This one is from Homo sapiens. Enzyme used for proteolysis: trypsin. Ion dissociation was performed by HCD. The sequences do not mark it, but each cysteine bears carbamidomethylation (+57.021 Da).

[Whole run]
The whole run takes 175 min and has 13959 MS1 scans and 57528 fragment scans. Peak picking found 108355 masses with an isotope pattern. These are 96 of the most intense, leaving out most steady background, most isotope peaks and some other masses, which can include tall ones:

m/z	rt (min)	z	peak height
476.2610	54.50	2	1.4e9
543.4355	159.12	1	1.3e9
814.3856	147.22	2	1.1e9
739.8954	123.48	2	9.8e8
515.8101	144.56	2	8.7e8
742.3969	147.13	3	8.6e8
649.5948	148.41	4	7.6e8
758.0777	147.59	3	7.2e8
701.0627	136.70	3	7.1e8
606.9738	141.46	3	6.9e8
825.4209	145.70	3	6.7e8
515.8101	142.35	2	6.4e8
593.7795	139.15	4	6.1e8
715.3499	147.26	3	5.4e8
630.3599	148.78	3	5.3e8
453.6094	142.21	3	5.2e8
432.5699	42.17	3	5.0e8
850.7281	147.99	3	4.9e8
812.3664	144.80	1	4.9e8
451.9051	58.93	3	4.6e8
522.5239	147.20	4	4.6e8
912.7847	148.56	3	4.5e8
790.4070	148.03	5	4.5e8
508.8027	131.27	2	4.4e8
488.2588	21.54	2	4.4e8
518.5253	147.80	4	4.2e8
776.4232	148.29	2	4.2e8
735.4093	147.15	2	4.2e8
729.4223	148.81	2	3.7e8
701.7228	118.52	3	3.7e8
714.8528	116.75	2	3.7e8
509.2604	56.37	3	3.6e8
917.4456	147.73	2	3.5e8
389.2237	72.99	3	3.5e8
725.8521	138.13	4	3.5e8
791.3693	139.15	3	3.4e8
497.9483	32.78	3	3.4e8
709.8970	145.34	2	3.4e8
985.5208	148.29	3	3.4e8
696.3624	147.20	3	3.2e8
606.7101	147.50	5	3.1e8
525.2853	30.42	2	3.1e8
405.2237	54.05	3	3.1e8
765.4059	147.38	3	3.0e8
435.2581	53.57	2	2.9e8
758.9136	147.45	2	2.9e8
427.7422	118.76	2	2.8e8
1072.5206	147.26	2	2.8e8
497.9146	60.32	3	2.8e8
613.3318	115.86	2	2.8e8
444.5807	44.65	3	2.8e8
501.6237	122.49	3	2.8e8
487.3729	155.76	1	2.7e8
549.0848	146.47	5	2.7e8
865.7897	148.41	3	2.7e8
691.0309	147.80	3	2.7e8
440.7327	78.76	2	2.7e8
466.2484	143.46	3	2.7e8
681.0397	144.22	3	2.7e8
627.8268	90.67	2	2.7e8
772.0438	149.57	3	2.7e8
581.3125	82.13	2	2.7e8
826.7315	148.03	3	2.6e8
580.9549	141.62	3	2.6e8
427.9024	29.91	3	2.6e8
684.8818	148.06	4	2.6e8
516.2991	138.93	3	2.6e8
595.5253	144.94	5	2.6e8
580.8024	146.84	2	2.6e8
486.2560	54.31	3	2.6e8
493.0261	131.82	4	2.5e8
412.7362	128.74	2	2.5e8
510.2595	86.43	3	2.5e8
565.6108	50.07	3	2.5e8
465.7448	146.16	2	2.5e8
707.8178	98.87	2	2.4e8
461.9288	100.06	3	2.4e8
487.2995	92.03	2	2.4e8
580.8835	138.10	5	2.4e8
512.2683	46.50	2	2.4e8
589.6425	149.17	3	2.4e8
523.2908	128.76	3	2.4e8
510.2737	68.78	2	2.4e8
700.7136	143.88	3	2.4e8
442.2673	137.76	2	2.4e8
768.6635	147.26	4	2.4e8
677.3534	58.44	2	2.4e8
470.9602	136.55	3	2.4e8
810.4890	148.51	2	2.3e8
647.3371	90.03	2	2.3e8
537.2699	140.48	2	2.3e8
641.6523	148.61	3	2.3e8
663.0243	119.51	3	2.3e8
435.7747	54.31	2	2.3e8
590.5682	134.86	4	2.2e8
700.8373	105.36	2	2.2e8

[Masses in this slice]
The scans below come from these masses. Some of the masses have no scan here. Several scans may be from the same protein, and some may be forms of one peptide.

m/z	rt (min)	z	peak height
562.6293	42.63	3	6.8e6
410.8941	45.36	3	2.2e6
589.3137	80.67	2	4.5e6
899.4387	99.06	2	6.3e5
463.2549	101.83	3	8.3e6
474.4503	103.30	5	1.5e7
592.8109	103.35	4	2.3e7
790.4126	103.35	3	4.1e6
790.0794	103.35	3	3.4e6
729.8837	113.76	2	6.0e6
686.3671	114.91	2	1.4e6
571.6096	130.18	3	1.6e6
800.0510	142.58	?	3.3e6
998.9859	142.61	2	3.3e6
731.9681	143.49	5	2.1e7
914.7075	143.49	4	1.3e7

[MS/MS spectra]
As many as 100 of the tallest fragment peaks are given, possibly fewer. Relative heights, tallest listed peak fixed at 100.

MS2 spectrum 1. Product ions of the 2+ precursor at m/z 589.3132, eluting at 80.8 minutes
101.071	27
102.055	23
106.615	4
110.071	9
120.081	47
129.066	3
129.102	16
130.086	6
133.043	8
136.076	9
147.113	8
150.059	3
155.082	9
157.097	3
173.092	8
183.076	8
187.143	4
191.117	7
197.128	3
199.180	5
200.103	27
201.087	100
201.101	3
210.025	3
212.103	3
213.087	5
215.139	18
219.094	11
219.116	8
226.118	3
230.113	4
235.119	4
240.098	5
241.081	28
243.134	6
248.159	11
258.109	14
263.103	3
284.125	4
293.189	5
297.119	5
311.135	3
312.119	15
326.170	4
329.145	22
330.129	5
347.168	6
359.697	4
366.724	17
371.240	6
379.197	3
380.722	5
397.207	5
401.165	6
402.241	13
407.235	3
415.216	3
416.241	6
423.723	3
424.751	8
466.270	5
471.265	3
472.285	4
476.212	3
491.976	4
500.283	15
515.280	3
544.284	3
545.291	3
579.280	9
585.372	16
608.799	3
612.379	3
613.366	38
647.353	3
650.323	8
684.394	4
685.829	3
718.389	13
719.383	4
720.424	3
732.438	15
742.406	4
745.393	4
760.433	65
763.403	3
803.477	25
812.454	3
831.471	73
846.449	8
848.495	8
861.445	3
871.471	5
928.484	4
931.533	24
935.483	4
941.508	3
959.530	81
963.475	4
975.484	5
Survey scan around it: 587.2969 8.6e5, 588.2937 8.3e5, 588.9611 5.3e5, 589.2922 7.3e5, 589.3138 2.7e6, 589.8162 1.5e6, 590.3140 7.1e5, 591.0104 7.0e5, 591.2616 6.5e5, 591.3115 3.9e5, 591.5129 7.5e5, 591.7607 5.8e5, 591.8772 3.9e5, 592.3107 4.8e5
Annotation: 101.071 (imm. Q), 102.055 (imm. E), 120.081 (imm. F), 187.143 (a2), 197.128 (b2-H2O), 200.103 (int. AQ), 201.087 (y2-H2O), 215.139 (b2), 219.094 (y2), 230.113 (int. QE-CO), 240.098 (int. QE-H2O), 243.134 (int. EI), 258.109 (int. QE), 329.145 (y3-H2O), 330.129 (y3-NH3), 347.168 (int. FAQ), 371.240 (b3), 380.722 (b6^2+), 401.165 (y4-NH3), 407.235 (b7-H2O^2+), 416.241 (b7^2+), 471.265 (b8-H2O^2+), 472.285 (a4), 476.212 (int. FAQE), 500.283 (b4), 585.372 (a5), 613.366 (b5), 732.438 (a6), 760.433 (b6), 803.477 (a7), 831.471 (b7), 931.533 (a8), 959.530 (b8)
Peptide matches:
- LTREIFAQEA 0.99
Source protein: Choline dehydrogenase, mitochondrial (CHDH, Q8NE62)

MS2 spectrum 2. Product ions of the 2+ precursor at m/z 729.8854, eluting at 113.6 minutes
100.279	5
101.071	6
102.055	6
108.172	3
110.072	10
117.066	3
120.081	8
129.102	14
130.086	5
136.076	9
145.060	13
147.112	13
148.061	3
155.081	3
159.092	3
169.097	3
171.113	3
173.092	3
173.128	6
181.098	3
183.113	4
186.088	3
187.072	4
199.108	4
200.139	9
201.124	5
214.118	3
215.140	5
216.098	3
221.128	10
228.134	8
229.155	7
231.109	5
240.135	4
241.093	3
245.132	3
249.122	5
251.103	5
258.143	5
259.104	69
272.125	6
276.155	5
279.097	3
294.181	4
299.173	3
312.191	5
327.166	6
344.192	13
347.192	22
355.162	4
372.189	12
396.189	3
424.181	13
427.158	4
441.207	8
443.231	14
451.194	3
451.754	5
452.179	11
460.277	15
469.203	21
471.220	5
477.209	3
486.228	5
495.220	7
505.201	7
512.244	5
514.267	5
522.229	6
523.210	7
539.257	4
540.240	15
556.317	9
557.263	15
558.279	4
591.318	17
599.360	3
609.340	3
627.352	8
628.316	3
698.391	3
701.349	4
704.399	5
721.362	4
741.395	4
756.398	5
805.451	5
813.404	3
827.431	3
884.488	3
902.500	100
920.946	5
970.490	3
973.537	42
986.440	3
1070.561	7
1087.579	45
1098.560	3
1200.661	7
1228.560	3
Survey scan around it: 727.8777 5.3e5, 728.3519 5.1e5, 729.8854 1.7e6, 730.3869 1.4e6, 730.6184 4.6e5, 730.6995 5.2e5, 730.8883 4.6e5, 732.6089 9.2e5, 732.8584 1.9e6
Annotation: 102.055 (imm. E), 117.066 (a2), 129.102 (y1-H2O), 130.086 (y1-NH3), 145.060 (b2), 147.112 (y1), 169.097 (int. AP), 171.113 (int. PT-CO), 181.098 (int. PT-H2O), 186.088 (int. NA), 199.108 (int. PT), 200.139 (int. NL-CO), 215.140 (int. TI), 228.134 (int. NL), 231.109 (a3), 241.093 (b3-H2O), 245.132 (int. IM), 258.143 (y2-H2O), 259.104 (b3), 276.155 (y2), 294.181 (int. PTI-H2O), 299.173 (int. LNA), 312.191 (int. PTI), 344.192 (a4), 347.192 (y3), 355.162 (b4-NH3), 372.189 (b4), 443.231 (int. PTIM), 451.754 (y8^2+), 460.277 (y4), 469.203 (b5-NH3), 486.228 (b5), 539.257 (b6-H2O), 540.240 (b6-NH3), 556.317 (int. PTIMI), 557.263 (b6), 591.318 (y5), 627.352 (int. PTIMIA), 704.399 (y6), 805.451 (y7), 884.488 (y8-H2O), 902.500 (y8), 973.537 (y9), 1070.561 (y10-NH3), 1087.579 (y10), 1200.661 (y11)
Peptide matches:
- SGNLNAPTIMIAEK 0.99
Source protein: Choline dehydrogenase, mitochondrial (CHDH, Q8NE62)

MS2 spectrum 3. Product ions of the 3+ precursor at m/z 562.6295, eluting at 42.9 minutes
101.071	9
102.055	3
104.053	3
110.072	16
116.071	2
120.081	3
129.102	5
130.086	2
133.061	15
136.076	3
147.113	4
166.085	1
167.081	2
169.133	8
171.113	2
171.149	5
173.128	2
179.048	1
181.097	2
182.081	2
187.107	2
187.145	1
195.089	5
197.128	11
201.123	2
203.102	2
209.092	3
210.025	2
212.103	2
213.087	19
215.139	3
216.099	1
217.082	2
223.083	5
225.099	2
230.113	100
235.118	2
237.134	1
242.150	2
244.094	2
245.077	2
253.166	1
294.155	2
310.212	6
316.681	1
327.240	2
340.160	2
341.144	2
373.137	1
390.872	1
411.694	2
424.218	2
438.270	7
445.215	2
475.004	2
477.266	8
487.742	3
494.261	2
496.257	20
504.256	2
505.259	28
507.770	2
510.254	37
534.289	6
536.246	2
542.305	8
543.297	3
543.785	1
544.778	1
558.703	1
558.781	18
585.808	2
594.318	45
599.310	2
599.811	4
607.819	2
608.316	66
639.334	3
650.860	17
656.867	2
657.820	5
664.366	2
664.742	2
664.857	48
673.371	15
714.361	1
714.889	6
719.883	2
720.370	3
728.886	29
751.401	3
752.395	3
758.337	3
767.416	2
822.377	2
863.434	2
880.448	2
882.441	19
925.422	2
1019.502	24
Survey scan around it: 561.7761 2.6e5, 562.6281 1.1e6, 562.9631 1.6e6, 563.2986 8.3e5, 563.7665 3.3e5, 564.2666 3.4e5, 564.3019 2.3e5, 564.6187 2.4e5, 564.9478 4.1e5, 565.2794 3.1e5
Annotation: 101.071 (imm. Q), 110.072 (imm. H), 133.061 (y1), 169.133 (int. PV-CO), 197.128 (int. PV), 212.103 (y2-H2O), 213.087 (y2-NH3), 216.099 (int. QD-CO), 230.113 (y2), 235.118 (int. HP), 242.150 (int. IQ), 244.094 (int. QD), 253.166 (b2-NH3), 310.212 (int. PVI), 340.160 (y3-H2O), 341.144 (y3-NH3), 438.270 (int. PVIQ), 510.254 (b9^2+), 542.305 (b5), 558.781 (b10^2+), 599.310 (b11-H2O^2+), 608.316 (b11^2+), 664.857 (b12^2+), 719.883 (b13-H2O^2+), 720.370 (b13-NH3^2+), 728.886 (b13^2+), 767.416 (b7), 882.441 (b8), 1019.502 (b9)
Peptide matches:
- LRSANPQDHPVIQPN 0.99
Source protein: Choline dehydrogenase, mitochondrial (CHDH, Q8NE62)

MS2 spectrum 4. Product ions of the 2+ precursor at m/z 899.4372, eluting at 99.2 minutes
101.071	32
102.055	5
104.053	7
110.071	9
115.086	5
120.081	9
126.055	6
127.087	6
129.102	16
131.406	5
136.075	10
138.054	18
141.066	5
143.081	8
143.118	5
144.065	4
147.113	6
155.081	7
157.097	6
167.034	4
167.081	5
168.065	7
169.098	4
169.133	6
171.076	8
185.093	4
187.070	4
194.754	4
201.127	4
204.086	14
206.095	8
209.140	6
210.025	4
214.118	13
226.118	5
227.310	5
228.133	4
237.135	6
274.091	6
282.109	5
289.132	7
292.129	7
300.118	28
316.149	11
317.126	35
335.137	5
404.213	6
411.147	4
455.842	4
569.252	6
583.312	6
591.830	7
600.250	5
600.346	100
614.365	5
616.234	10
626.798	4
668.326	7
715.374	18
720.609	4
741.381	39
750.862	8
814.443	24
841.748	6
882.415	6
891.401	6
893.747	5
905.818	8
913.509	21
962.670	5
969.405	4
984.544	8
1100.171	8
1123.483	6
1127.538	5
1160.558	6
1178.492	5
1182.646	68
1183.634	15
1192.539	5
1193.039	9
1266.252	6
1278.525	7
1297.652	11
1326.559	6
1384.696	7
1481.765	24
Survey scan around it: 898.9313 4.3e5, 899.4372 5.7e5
Annotation: 101.071 (imm. Q), 104.053 (imm. M), 157.097 (int. PS-CO), 167.081 (int. PS-H2O), 185.093 (int. PS), 226.118 (int. QP), 282.109 (int. PSD-H2O), 289.132 (a3), 300.118 (int. PSD), 317.126 (b3), 569.252 (int. PSDPTA), 583.312 (y5-NH3), 591.830 (y11^2+), 600.346 (y5), 616.234 (b6), 715.374 (y6), 741.381 (y14^2+), 814.443 (y7), 913.509 (y8), 984.544 (y9), 1182.646 (y11), 1297.652 (y12), 1384.696 (y13), 1481.765 (y14)
Peptide matches:
- MGQPSDPTAVVDPQTRV 0.90
Source protein: Choline dehydrogenase, mitochondrial (CHDH, Q8NE62)

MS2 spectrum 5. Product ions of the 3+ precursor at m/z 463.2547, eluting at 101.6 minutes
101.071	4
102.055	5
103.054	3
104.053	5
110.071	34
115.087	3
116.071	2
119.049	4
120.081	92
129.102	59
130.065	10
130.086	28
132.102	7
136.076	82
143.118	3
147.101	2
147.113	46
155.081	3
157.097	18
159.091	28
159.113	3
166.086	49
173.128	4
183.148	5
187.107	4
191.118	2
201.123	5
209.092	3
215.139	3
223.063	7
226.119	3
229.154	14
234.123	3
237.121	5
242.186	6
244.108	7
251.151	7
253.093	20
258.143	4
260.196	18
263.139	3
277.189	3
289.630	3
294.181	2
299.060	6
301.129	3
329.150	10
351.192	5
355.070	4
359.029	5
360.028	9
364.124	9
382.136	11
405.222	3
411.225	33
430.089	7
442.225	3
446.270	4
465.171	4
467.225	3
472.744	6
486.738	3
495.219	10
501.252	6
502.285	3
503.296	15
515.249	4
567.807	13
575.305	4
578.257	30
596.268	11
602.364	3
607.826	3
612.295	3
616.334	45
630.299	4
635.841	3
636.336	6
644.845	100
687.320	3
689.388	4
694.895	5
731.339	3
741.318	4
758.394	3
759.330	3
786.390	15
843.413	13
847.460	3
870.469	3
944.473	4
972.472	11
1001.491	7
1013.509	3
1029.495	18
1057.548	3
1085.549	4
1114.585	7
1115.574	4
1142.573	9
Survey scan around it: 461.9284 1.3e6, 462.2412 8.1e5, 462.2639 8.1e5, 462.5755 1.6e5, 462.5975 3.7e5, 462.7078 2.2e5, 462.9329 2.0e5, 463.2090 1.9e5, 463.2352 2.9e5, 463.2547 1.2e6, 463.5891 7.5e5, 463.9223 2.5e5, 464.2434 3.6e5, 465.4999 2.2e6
Annotation: 104.053 (imm. M), 129.102 (a2), 130.086 (y1-NH3), 147.113 (y1), 157.097 (b2), 159.091 (imm. W), 242.186 (y2-H2O), 260.196 (y2), 411.225 (y11^3+), 442.225 (int. GPMR), 446.270 (y3), 502.285 (y9^2+), 503.296 (y4), 567.807 (y10^2+), 602.364 (y5), 607.826 (y11-NH3^2+), 616.334 (y11^2+), 630.299 (int. PMRGTS), 635.841 (y12-H2O^2+), 636.336 (y12-NH3^2+), 644.845 (y12^2+), 689.388 (y6), 758.394 (a8), 786.390 (b8), 847.460 (y8)
Peptide matches:
- VGPMRGTSVGWLK 0.99
Source protein: Choline dehydrogenase, mitochondrial (CHDH, Q8NE62)

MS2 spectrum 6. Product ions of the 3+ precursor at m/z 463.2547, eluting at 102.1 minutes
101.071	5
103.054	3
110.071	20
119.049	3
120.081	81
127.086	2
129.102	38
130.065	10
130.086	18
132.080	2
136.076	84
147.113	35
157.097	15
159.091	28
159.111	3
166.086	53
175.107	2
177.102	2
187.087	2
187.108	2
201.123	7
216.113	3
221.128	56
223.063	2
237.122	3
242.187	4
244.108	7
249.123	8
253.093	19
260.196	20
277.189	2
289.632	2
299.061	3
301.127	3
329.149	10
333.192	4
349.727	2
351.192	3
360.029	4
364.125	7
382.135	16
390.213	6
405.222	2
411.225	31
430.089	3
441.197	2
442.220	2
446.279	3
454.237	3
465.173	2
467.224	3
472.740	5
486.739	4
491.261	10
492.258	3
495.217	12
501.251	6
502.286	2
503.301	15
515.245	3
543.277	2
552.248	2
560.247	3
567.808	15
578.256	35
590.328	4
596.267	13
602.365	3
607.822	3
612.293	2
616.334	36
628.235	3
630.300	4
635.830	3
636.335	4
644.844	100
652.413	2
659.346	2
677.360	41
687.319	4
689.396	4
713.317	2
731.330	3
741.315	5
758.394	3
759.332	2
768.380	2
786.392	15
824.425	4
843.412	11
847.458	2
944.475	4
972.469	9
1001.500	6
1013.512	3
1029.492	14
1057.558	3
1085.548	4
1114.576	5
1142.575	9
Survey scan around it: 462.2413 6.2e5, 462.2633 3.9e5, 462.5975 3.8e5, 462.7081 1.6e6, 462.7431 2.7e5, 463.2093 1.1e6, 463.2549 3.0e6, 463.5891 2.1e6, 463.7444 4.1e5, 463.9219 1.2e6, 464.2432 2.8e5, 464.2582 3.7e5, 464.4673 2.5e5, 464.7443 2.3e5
Same precursor as scan 5. Shared peaks include scan 5's y5, y6, y8, y9^2+, y10^2+, y11^2+, y11^3+ and y12^2+.
Annotation: 129.102 (a2), 130.086 (y1-NH3), 147.113 (y1), 157.097 (b2), 159.091 (imm. W), 242.187 (y2-H2O), 260.196 (y2), 411.225 (y11^3+), 442.220 (int. GPMR), 446.279 (y3), 502.286 (y9^2+), 503.301 (y4), 567.808 (y10^2+), 602.365 (y5), 607.822 (y11-NH3^2+), 616.334 (y11^2+), 630.300 (int. PMRGTS), 636.335 (y12-NH3^2+), 644.844 (y12^2+), 689.396 (y6), 758.394 (a8), 768.380 (b8-H2O), 786.392 (b8), 847.458 (y8)
Peptide matches:
- VGPMRGTSVGWLK 0.99
Source protein: Choline dehydrogenase, mitochondrial (CHDH, Q8NE62)

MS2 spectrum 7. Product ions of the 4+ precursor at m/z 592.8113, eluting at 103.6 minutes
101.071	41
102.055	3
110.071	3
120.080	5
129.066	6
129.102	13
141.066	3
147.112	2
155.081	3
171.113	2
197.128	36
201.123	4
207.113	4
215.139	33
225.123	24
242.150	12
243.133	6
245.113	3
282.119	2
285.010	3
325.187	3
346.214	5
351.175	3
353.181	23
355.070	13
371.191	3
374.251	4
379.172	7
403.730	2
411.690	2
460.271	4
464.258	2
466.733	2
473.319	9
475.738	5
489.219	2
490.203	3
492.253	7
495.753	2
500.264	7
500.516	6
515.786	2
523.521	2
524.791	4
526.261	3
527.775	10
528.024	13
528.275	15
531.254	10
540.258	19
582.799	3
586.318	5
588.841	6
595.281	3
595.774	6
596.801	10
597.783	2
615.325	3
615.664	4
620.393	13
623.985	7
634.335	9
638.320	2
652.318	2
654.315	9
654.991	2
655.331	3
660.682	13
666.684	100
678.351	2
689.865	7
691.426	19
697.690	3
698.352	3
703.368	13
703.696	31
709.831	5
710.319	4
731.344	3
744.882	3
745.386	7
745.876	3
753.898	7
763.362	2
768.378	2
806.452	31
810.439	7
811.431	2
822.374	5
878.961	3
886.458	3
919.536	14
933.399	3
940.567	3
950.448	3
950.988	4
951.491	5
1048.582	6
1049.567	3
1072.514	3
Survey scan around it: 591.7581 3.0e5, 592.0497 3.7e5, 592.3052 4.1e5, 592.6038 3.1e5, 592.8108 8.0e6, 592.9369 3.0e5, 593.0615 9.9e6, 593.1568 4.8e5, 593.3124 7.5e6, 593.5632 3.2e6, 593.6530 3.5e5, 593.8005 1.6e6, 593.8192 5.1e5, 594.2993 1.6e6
Annotation: 101.071 (imm. Q), 102.055 (a1), 110.071 (imm. H), 120.080 (imm. F), 129.102 (y1-H2O), 147.112 (y1), 155.081 (int. PG), 201.123 (y2-NH3), 215.139 (a2), 225.123 (b2-H2O), 242.150 (int. LQ), 243.133 (b2), 282.119 (int. GSH), 346.214 (y6^2+), 353.181 (b3-H2O), 371.191 (b3), 374.251 (y3), 379.172 (int. PGSH), 403.730 (y7^2+), 460.271 (y8^2+), 473.319 (y4), 492.253 (int. PGSHI), 495.753 (b9^2+), 500.264 (y18^4+), 500.516 (y18^4+ iso1), 515.786 (y9-H2O^2+), 524.791 (y9^2+), 586.318 (y15^3+), 588.841 (y10^2+), 595.281 (b6-NH3), 615.325 (y16^3+), 615.664 (y16^3+ iso1), 620.393 (y5), 634.335 (y17^3+), 652.318 (b12-NH3^2+), 666.684 (y18^3+), 689.865 (y12^2+), 691.426 (y6), 731.344 (b7-H2O), 745.386 (y13-NH3^2+), 753.898 (y13^2+), 806.452 (y7), 810.439 (y14^2+), 878.961 (y15^2+), 919.536 (y8), 950.988 (y17^2+), 951.491 (y17^2+ iso1), 1048.582 (y9)
Peptide matches:
- ELQPGSHIQSDKEIDAFVRAK 0.99
Source protein: Choline dehydrogenase, mitochondrial (CHDH, Q8NE62)

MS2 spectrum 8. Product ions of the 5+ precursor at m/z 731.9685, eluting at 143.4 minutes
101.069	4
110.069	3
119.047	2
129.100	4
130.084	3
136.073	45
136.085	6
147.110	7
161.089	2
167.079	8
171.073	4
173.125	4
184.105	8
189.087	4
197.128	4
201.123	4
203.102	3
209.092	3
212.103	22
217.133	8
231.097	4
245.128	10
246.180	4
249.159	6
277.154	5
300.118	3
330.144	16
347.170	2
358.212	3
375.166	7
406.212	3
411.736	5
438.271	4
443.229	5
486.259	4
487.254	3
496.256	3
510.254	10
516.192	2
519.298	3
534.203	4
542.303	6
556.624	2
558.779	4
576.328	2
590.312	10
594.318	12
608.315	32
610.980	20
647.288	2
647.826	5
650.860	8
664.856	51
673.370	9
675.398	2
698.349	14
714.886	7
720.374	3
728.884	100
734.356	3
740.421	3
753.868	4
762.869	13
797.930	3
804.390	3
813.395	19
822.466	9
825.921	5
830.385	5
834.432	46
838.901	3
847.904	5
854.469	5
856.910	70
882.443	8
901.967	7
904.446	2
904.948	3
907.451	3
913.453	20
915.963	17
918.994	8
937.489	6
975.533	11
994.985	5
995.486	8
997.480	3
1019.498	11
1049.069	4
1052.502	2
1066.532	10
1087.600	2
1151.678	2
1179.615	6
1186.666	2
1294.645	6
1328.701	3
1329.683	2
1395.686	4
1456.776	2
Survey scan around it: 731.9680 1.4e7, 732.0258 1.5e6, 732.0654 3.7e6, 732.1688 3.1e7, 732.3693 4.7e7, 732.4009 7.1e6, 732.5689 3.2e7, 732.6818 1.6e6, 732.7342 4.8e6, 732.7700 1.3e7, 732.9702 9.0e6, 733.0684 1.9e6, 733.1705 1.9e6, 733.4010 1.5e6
Against scan 3, this peptide measures about 1969.94 Da heavier. The peaks in common include that scan's b5, b8, b9, b9^2+, b10^2+, b11^2+, b12^2+ and b13^2+.
Annotation: 110.069 (imm. H), 130.084 (y1-NH3), 136.073 (imm. Y), 147.110 (y1), 189.087 (int. ST), 197.128 (int. PV), 201.123 (int. LS), 203.102 (int. TE-CO), 212.103 (int. NP), 231.097 (int. TE), 246.180 (y2), 249.159 (int. YL-CO), 277.154 (int. YL), 375.166 (int. PNY), 406.212 (y3), 411.736 (y6^2+), 438.271 (int. PVIQ), 486.259 (b13^3+), 510.254 (b9^2+), 519.298 (y4), 542.303 (b5), 556.624 (b15^3+), 558.779 (b10^2+), 590.312 (y9^2+), 608.315 (b11^2+), 610.980 (b16^3+), 647.826 (y10^2+), 664.856 (b12^2+), 675.398 (y5), 698.349 (y11^2+), 720.374 (b13-NH3^2+), 728.884 (b13^2+), 753.868 (y12-H2O^2+), 762.869 (y12^2+), 804.390 (y13-H2O^2+), 813.395 (y13^2+), 822.466 (y6), 825.921 (b15-NH3^2+), 834.432 (b15^2+), 847.904 (y14-H2O^2+), 856.910 (y14^2+), 882.443 (b8), 904.446 (y15-H2O^2+), 904.948 (y15-H2O^2+ iso1), 907.451 (b16-NH3^2+), 913.453 (y15^2+), 915.963 (b16^2+), 937.489 (y7), 994.985 (y16^2+), 995.486 (y16^2+ iso1), 1019.498 (b9), 1066.532 (y8), 1179.615 (y9), 1294.645 (y10), 1328.701 (b12), 1395.686 (y11)
Peptide matches:
- LRSANPQDHPVIQPNYLSTETDIEDFRLCVK 0.99
Source protein: Choline dehydrogenase, mitochondrial (CHDH, Q8NE62)

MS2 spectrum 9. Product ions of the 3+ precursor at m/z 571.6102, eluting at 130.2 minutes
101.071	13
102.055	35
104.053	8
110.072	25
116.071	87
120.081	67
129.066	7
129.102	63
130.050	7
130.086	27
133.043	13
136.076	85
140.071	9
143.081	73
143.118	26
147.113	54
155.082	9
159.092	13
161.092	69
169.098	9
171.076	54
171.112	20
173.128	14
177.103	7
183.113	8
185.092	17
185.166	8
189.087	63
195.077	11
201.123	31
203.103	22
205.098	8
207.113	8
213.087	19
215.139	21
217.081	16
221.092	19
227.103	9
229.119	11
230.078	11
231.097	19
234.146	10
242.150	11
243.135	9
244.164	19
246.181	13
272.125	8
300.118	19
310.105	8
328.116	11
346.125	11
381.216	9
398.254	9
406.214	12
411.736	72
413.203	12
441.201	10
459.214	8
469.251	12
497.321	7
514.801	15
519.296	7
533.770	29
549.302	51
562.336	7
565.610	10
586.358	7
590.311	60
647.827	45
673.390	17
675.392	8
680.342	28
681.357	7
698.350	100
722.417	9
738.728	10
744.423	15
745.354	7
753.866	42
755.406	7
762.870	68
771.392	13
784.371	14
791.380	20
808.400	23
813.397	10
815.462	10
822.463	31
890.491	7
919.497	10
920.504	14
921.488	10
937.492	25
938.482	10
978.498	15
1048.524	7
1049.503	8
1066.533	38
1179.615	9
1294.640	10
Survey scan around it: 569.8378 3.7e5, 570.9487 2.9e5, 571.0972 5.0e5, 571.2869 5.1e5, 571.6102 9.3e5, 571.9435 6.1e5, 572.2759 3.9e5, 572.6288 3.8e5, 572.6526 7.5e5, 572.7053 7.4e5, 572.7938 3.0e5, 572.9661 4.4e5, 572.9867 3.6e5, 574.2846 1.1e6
Relative to scan 8, the neutral mass is about 1943.00 Da lighter. Shared peaks include that scan's y8, y9, y9^2+, y10, y10^2+, y11^2+, y12^2+ and y13^2+.
Annotation: 102.055 (imm. E), 120.081 (imm. F), 129.102 (y1-H2O), 130.086 (y1-NH3), 133.043 (imm. C(cam)), 147.113 (y1), 161.092 (a2), 171.076 (b2-H2O), 189.087 (b2), 201.123 (int. DI-CO), 203.103 (int. TE-CO), 213.087 (int. TE-H2O), 215.139 (int. IE-CO), 217.081 (int. TD), 229.119 (int. DI), 231.097 (int. TE), 243.135 (int. IE), 246.181 (y2), 300.118 (b3-H2O), 328.116 (int. ETD-H2O), 346.125 (int. ETD), 406.214 (y3), 411.736 (y6^2+), 469.251 (y7^2+), 519.296 (y4), 533.770 (y8^2+), 565.610 (prec-H2O^3+), 590.311 (y9^2+), 647.827 (y10^2+), 675.392 (y5), 698.350 (y11^2+), 753.866 (y12-H2O^2+), 762.870 (y12^2+), 813.397 (y13^2+), 822.463 (y6), 937.492 (y7), 1048.524 (y8-H2O), 1049.503 (y8-NH3), 1066.533 (y8), 1179.615 (y9), 1294.640 (y10)
Peptide matches:
- STETDIEDFRLCVK 0.99
Source protein: Choline dehydrogenase, mitochondrial (CHDH, Q8NE62)

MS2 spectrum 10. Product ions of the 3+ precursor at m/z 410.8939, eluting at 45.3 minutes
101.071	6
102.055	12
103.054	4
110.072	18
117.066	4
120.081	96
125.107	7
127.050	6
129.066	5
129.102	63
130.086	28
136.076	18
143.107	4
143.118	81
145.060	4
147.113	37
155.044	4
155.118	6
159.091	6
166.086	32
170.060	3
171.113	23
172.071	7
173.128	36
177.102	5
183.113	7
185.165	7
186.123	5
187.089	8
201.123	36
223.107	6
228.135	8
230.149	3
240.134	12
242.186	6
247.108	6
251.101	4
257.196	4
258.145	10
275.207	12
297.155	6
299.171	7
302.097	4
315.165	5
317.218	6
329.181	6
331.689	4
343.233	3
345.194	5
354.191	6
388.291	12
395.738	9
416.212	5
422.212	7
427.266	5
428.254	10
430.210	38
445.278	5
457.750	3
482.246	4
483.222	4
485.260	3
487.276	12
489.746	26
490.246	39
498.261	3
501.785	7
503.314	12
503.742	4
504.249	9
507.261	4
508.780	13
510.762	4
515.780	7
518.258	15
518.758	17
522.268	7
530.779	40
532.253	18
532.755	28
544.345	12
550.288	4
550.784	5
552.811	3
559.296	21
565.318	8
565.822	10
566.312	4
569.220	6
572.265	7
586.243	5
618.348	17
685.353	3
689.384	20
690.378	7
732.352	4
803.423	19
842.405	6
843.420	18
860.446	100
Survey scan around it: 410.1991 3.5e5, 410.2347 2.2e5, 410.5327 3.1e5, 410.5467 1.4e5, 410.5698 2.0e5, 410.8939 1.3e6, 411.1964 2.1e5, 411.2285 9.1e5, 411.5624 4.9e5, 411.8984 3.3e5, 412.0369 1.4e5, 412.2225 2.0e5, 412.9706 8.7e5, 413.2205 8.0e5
Annotation: 129.102 (y1-H2O), 130.086 (y1-NH3), 147.113 (y1), 173.128 (a2), 183.113 (b2-H2O), 201.123 (b2), 228.135 (int. GIG), 230.149 (a3), 240.134 (b3-H2O), 257.196 (y2-H2O), 258.145 (b3), 275.207 (y2), 302.097 (int. ADD), 315.165 (int. SGIG), 345.194 (y6^2+), 388.291 (y3), 422.212 (y8-NH3^2+), 428.254 (b5), 487.276 (y9^2+), 503.314 (y4), 507.261 (y10-NH3^2+), 515.780 (y10^2+), 550.288 (y11-H2O^2+), 550.784 (y11-NH3^2+), 559.296 (y11^2+), 618.348 (y5), 689.384 (y6), 803.423 (y7), 843.420 (y8-NH3), 860.446 (y8)
Peptide matches:
- LSGIGNADDLKK 0.99
Source protein: Choline dehydrogenase, mitochondrial (CHDH, Q8NE62)

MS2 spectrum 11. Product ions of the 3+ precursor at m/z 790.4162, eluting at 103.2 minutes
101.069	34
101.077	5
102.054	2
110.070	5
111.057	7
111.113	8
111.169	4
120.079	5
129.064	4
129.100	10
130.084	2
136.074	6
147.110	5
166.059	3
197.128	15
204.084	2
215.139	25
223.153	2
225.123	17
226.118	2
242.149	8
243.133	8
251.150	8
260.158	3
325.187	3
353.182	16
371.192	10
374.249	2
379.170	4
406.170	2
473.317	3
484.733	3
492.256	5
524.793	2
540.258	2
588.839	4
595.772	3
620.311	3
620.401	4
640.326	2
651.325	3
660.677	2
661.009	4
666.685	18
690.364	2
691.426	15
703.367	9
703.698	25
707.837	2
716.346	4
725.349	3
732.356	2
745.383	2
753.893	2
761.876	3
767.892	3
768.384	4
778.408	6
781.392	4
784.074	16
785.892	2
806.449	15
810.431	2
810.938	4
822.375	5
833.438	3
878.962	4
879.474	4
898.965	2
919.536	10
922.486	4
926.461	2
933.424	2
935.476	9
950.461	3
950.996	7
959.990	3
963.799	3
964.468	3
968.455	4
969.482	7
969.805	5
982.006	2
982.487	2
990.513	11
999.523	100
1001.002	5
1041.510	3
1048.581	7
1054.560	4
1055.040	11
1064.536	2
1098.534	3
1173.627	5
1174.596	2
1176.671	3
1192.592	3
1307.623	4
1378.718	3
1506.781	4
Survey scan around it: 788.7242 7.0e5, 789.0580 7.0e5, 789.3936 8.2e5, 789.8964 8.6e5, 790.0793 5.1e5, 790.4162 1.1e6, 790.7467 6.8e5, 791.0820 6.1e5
Annotation: 101.069 (imm. Q), 102.054 (a1), 110.070 (imm. H), 120.079 (imm. F), 129.100 (y1-H2O), 130.084 (y1-NH3), 147.110 (y1), 215.139 (a2), 223.153 (int. HI-CO), 225.123 (b2-H2O), 226.118 (int. QP), 242.149 (int. LQ), 243.133 (b2), 251.150 (int. HI), 353.182 (b3-H2O), 371.192 (b3), 374.249 (y3), 379.170 (int. PGSH), 473.317 (y4), 492.256 (int. PGSHI), 524.793 (y9^2+), 588.839 (y10^2+), 620.311 (int. PGSHIQ), 666.685 (y18^3+), 691.426 (y6), 716.346 (b13-H2O^2+), 725.349 (b13^2+), 745.383 (y13-NH3^2+), 753.893 (y13^2+), 784.074 (prec-H2O^3+), 806.449 (y7), 810.431 (y14^2+), 810.938 (y14^2+ iso1), 878.962 (y15^2+), 919.536 (y8), 922.486 (y16^2+), 950.996 (y17^2+), 990.513 (b9), 999.523 (y18^2+), 1048.581 (y9), 1054.560 (y19-H2O^2+), 1055.040 (y19-NH3^2+), 1176.671 (y10), 1378.718 (y12), 1506.781 (y13)
Peptide matches:
- ELQPGSHIQSDKEIDAFVRAK via the M+1 peak 0.99
Source protein: Choline dehydrogenase, mitochondrial (CHDH, Q8NE62)

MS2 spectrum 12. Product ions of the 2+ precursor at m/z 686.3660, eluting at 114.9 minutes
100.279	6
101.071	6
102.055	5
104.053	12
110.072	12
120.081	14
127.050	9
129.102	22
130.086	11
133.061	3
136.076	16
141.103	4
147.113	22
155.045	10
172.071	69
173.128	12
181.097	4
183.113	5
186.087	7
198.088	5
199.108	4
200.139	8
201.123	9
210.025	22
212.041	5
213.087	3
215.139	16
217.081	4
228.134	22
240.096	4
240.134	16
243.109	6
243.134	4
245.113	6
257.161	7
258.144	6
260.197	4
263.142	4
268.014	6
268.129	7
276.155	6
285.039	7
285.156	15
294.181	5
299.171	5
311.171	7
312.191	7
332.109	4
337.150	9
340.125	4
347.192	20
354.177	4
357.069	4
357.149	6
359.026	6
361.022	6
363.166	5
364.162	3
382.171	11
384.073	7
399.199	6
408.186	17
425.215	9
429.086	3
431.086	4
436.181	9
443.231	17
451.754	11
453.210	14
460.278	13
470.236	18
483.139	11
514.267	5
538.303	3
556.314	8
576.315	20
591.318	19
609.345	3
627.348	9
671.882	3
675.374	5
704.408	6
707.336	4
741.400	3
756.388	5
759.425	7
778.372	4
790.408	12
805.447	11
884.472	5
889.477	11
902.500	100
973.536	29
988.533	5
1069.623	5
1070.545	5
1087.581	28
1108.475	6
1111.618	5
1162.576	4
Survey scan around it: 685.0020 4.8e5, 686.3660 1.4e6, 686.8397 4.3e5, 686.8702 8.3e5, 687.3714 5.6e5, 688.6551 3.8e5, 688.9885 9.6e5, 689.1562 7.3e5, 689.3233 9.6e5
Against scan 2, the neutral mass is about 87.04 Da lighter. The peaks in common include scan 2's y3, y4, y5, y7, y8, y8^2+, y9 and y10. Moved by the same mass: that scan's b4 to 285.156 (b3 here), b5 to 399.199 (b4 here), b6 to 470.236 (b5 here).
Annotation: 102.055 (imm. E), 104.053 (imm. M), 129.102 (y1-H2O), 130.086 (y1-NH3), 147.113 (y1), 155.045 (b2-NH3), 172.071 (b2), 181.097 (int. PT-H2O), 186.087 (int. NA), 199.108 (int. PT), 200.139 (int. NL-CO), 215.139 (int. TI), 228.134 (int. NL), 257.161 (a3), 258.144 (y2-H2O), 268.129 (b3-NH3), 276.155 (y2), 285.156 (b3), 294.181 (int. PTI-H2O), 299.171 (int. LNA), 312.191 (int. PTI), 347.192 (y3), 382.171 (b4-NH3), 399.199 (b4), 443.231 (int. PTIM), 451.754 (y8^2+), 453.210 (b5-NH3), 460.278 (y4), 470.236 (b5), 556.314 (int. PTIMI), 591.318 (y5), 627.348 (int. PTIMIA), 805.447 (y7), 902.500 (y8), 973.536 (y9), 1070.545 (y10-NH3), 1087.581 (y10)
Peptide matches:
- GNLNAPTIMIAEK 0.99
Source protein: Choline dehydrogenase, mitochondrial (CHDH, Q8NE62)

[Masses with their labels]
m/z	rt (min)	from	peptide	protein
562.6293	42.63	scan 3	LRSANPQDHPVIQPN	CHDH
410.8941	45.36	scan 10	LSGIGNADDLKK	CHDH
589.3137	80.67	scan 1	LTREIFAQEA	CHDH
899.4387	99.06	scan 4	MGQPSDPTAVVDPQTRV	CHDH
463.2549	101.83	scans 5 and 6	VGPMRGTSVGWLK	CHDH
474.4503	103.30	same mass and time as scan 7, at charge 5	ELQPGSHIQSDKEIDAFVRAK	CHDH
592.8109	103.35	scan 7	ELQPGSHIQSDKEIDAFVRAK	CHDH
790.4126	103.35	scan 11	ELQPGSHIQSDKEIDAFVRAK via the M+1 peak	CHDH
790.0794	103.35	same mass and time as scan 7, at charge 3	ELQPGSHIQSDKEIDAFVRAK	CHDH
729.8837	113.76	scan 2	SGNLNAPTIMIAEK	CHDH
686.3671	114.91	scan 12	GNLNAPTIMIAEK	CHDH
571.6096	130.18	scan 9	STETDIEDFRLCVK	CHDH
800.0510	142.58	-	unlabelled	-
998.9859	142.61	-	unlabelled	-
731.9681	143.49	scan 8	LRSANPQDHPVIQPNYLSTETDIEDFRLCVK	CHDH
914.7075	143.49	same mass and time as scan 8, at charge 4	LRSANPQDHPVIQPNYLSTETDIEDFRLCVK	CHDH

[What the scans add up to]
- Scans 1, 2, 3, 4, 5, 6, 7, 8, 9, 10, 11 and 12: 10 peptides of Choline dehydrogenase, mitochondrial (CHDH, Q8NE62). These scans cover residues 307-318, 424-477, 485-505, 518-534 and 553-566 of its 594 residues.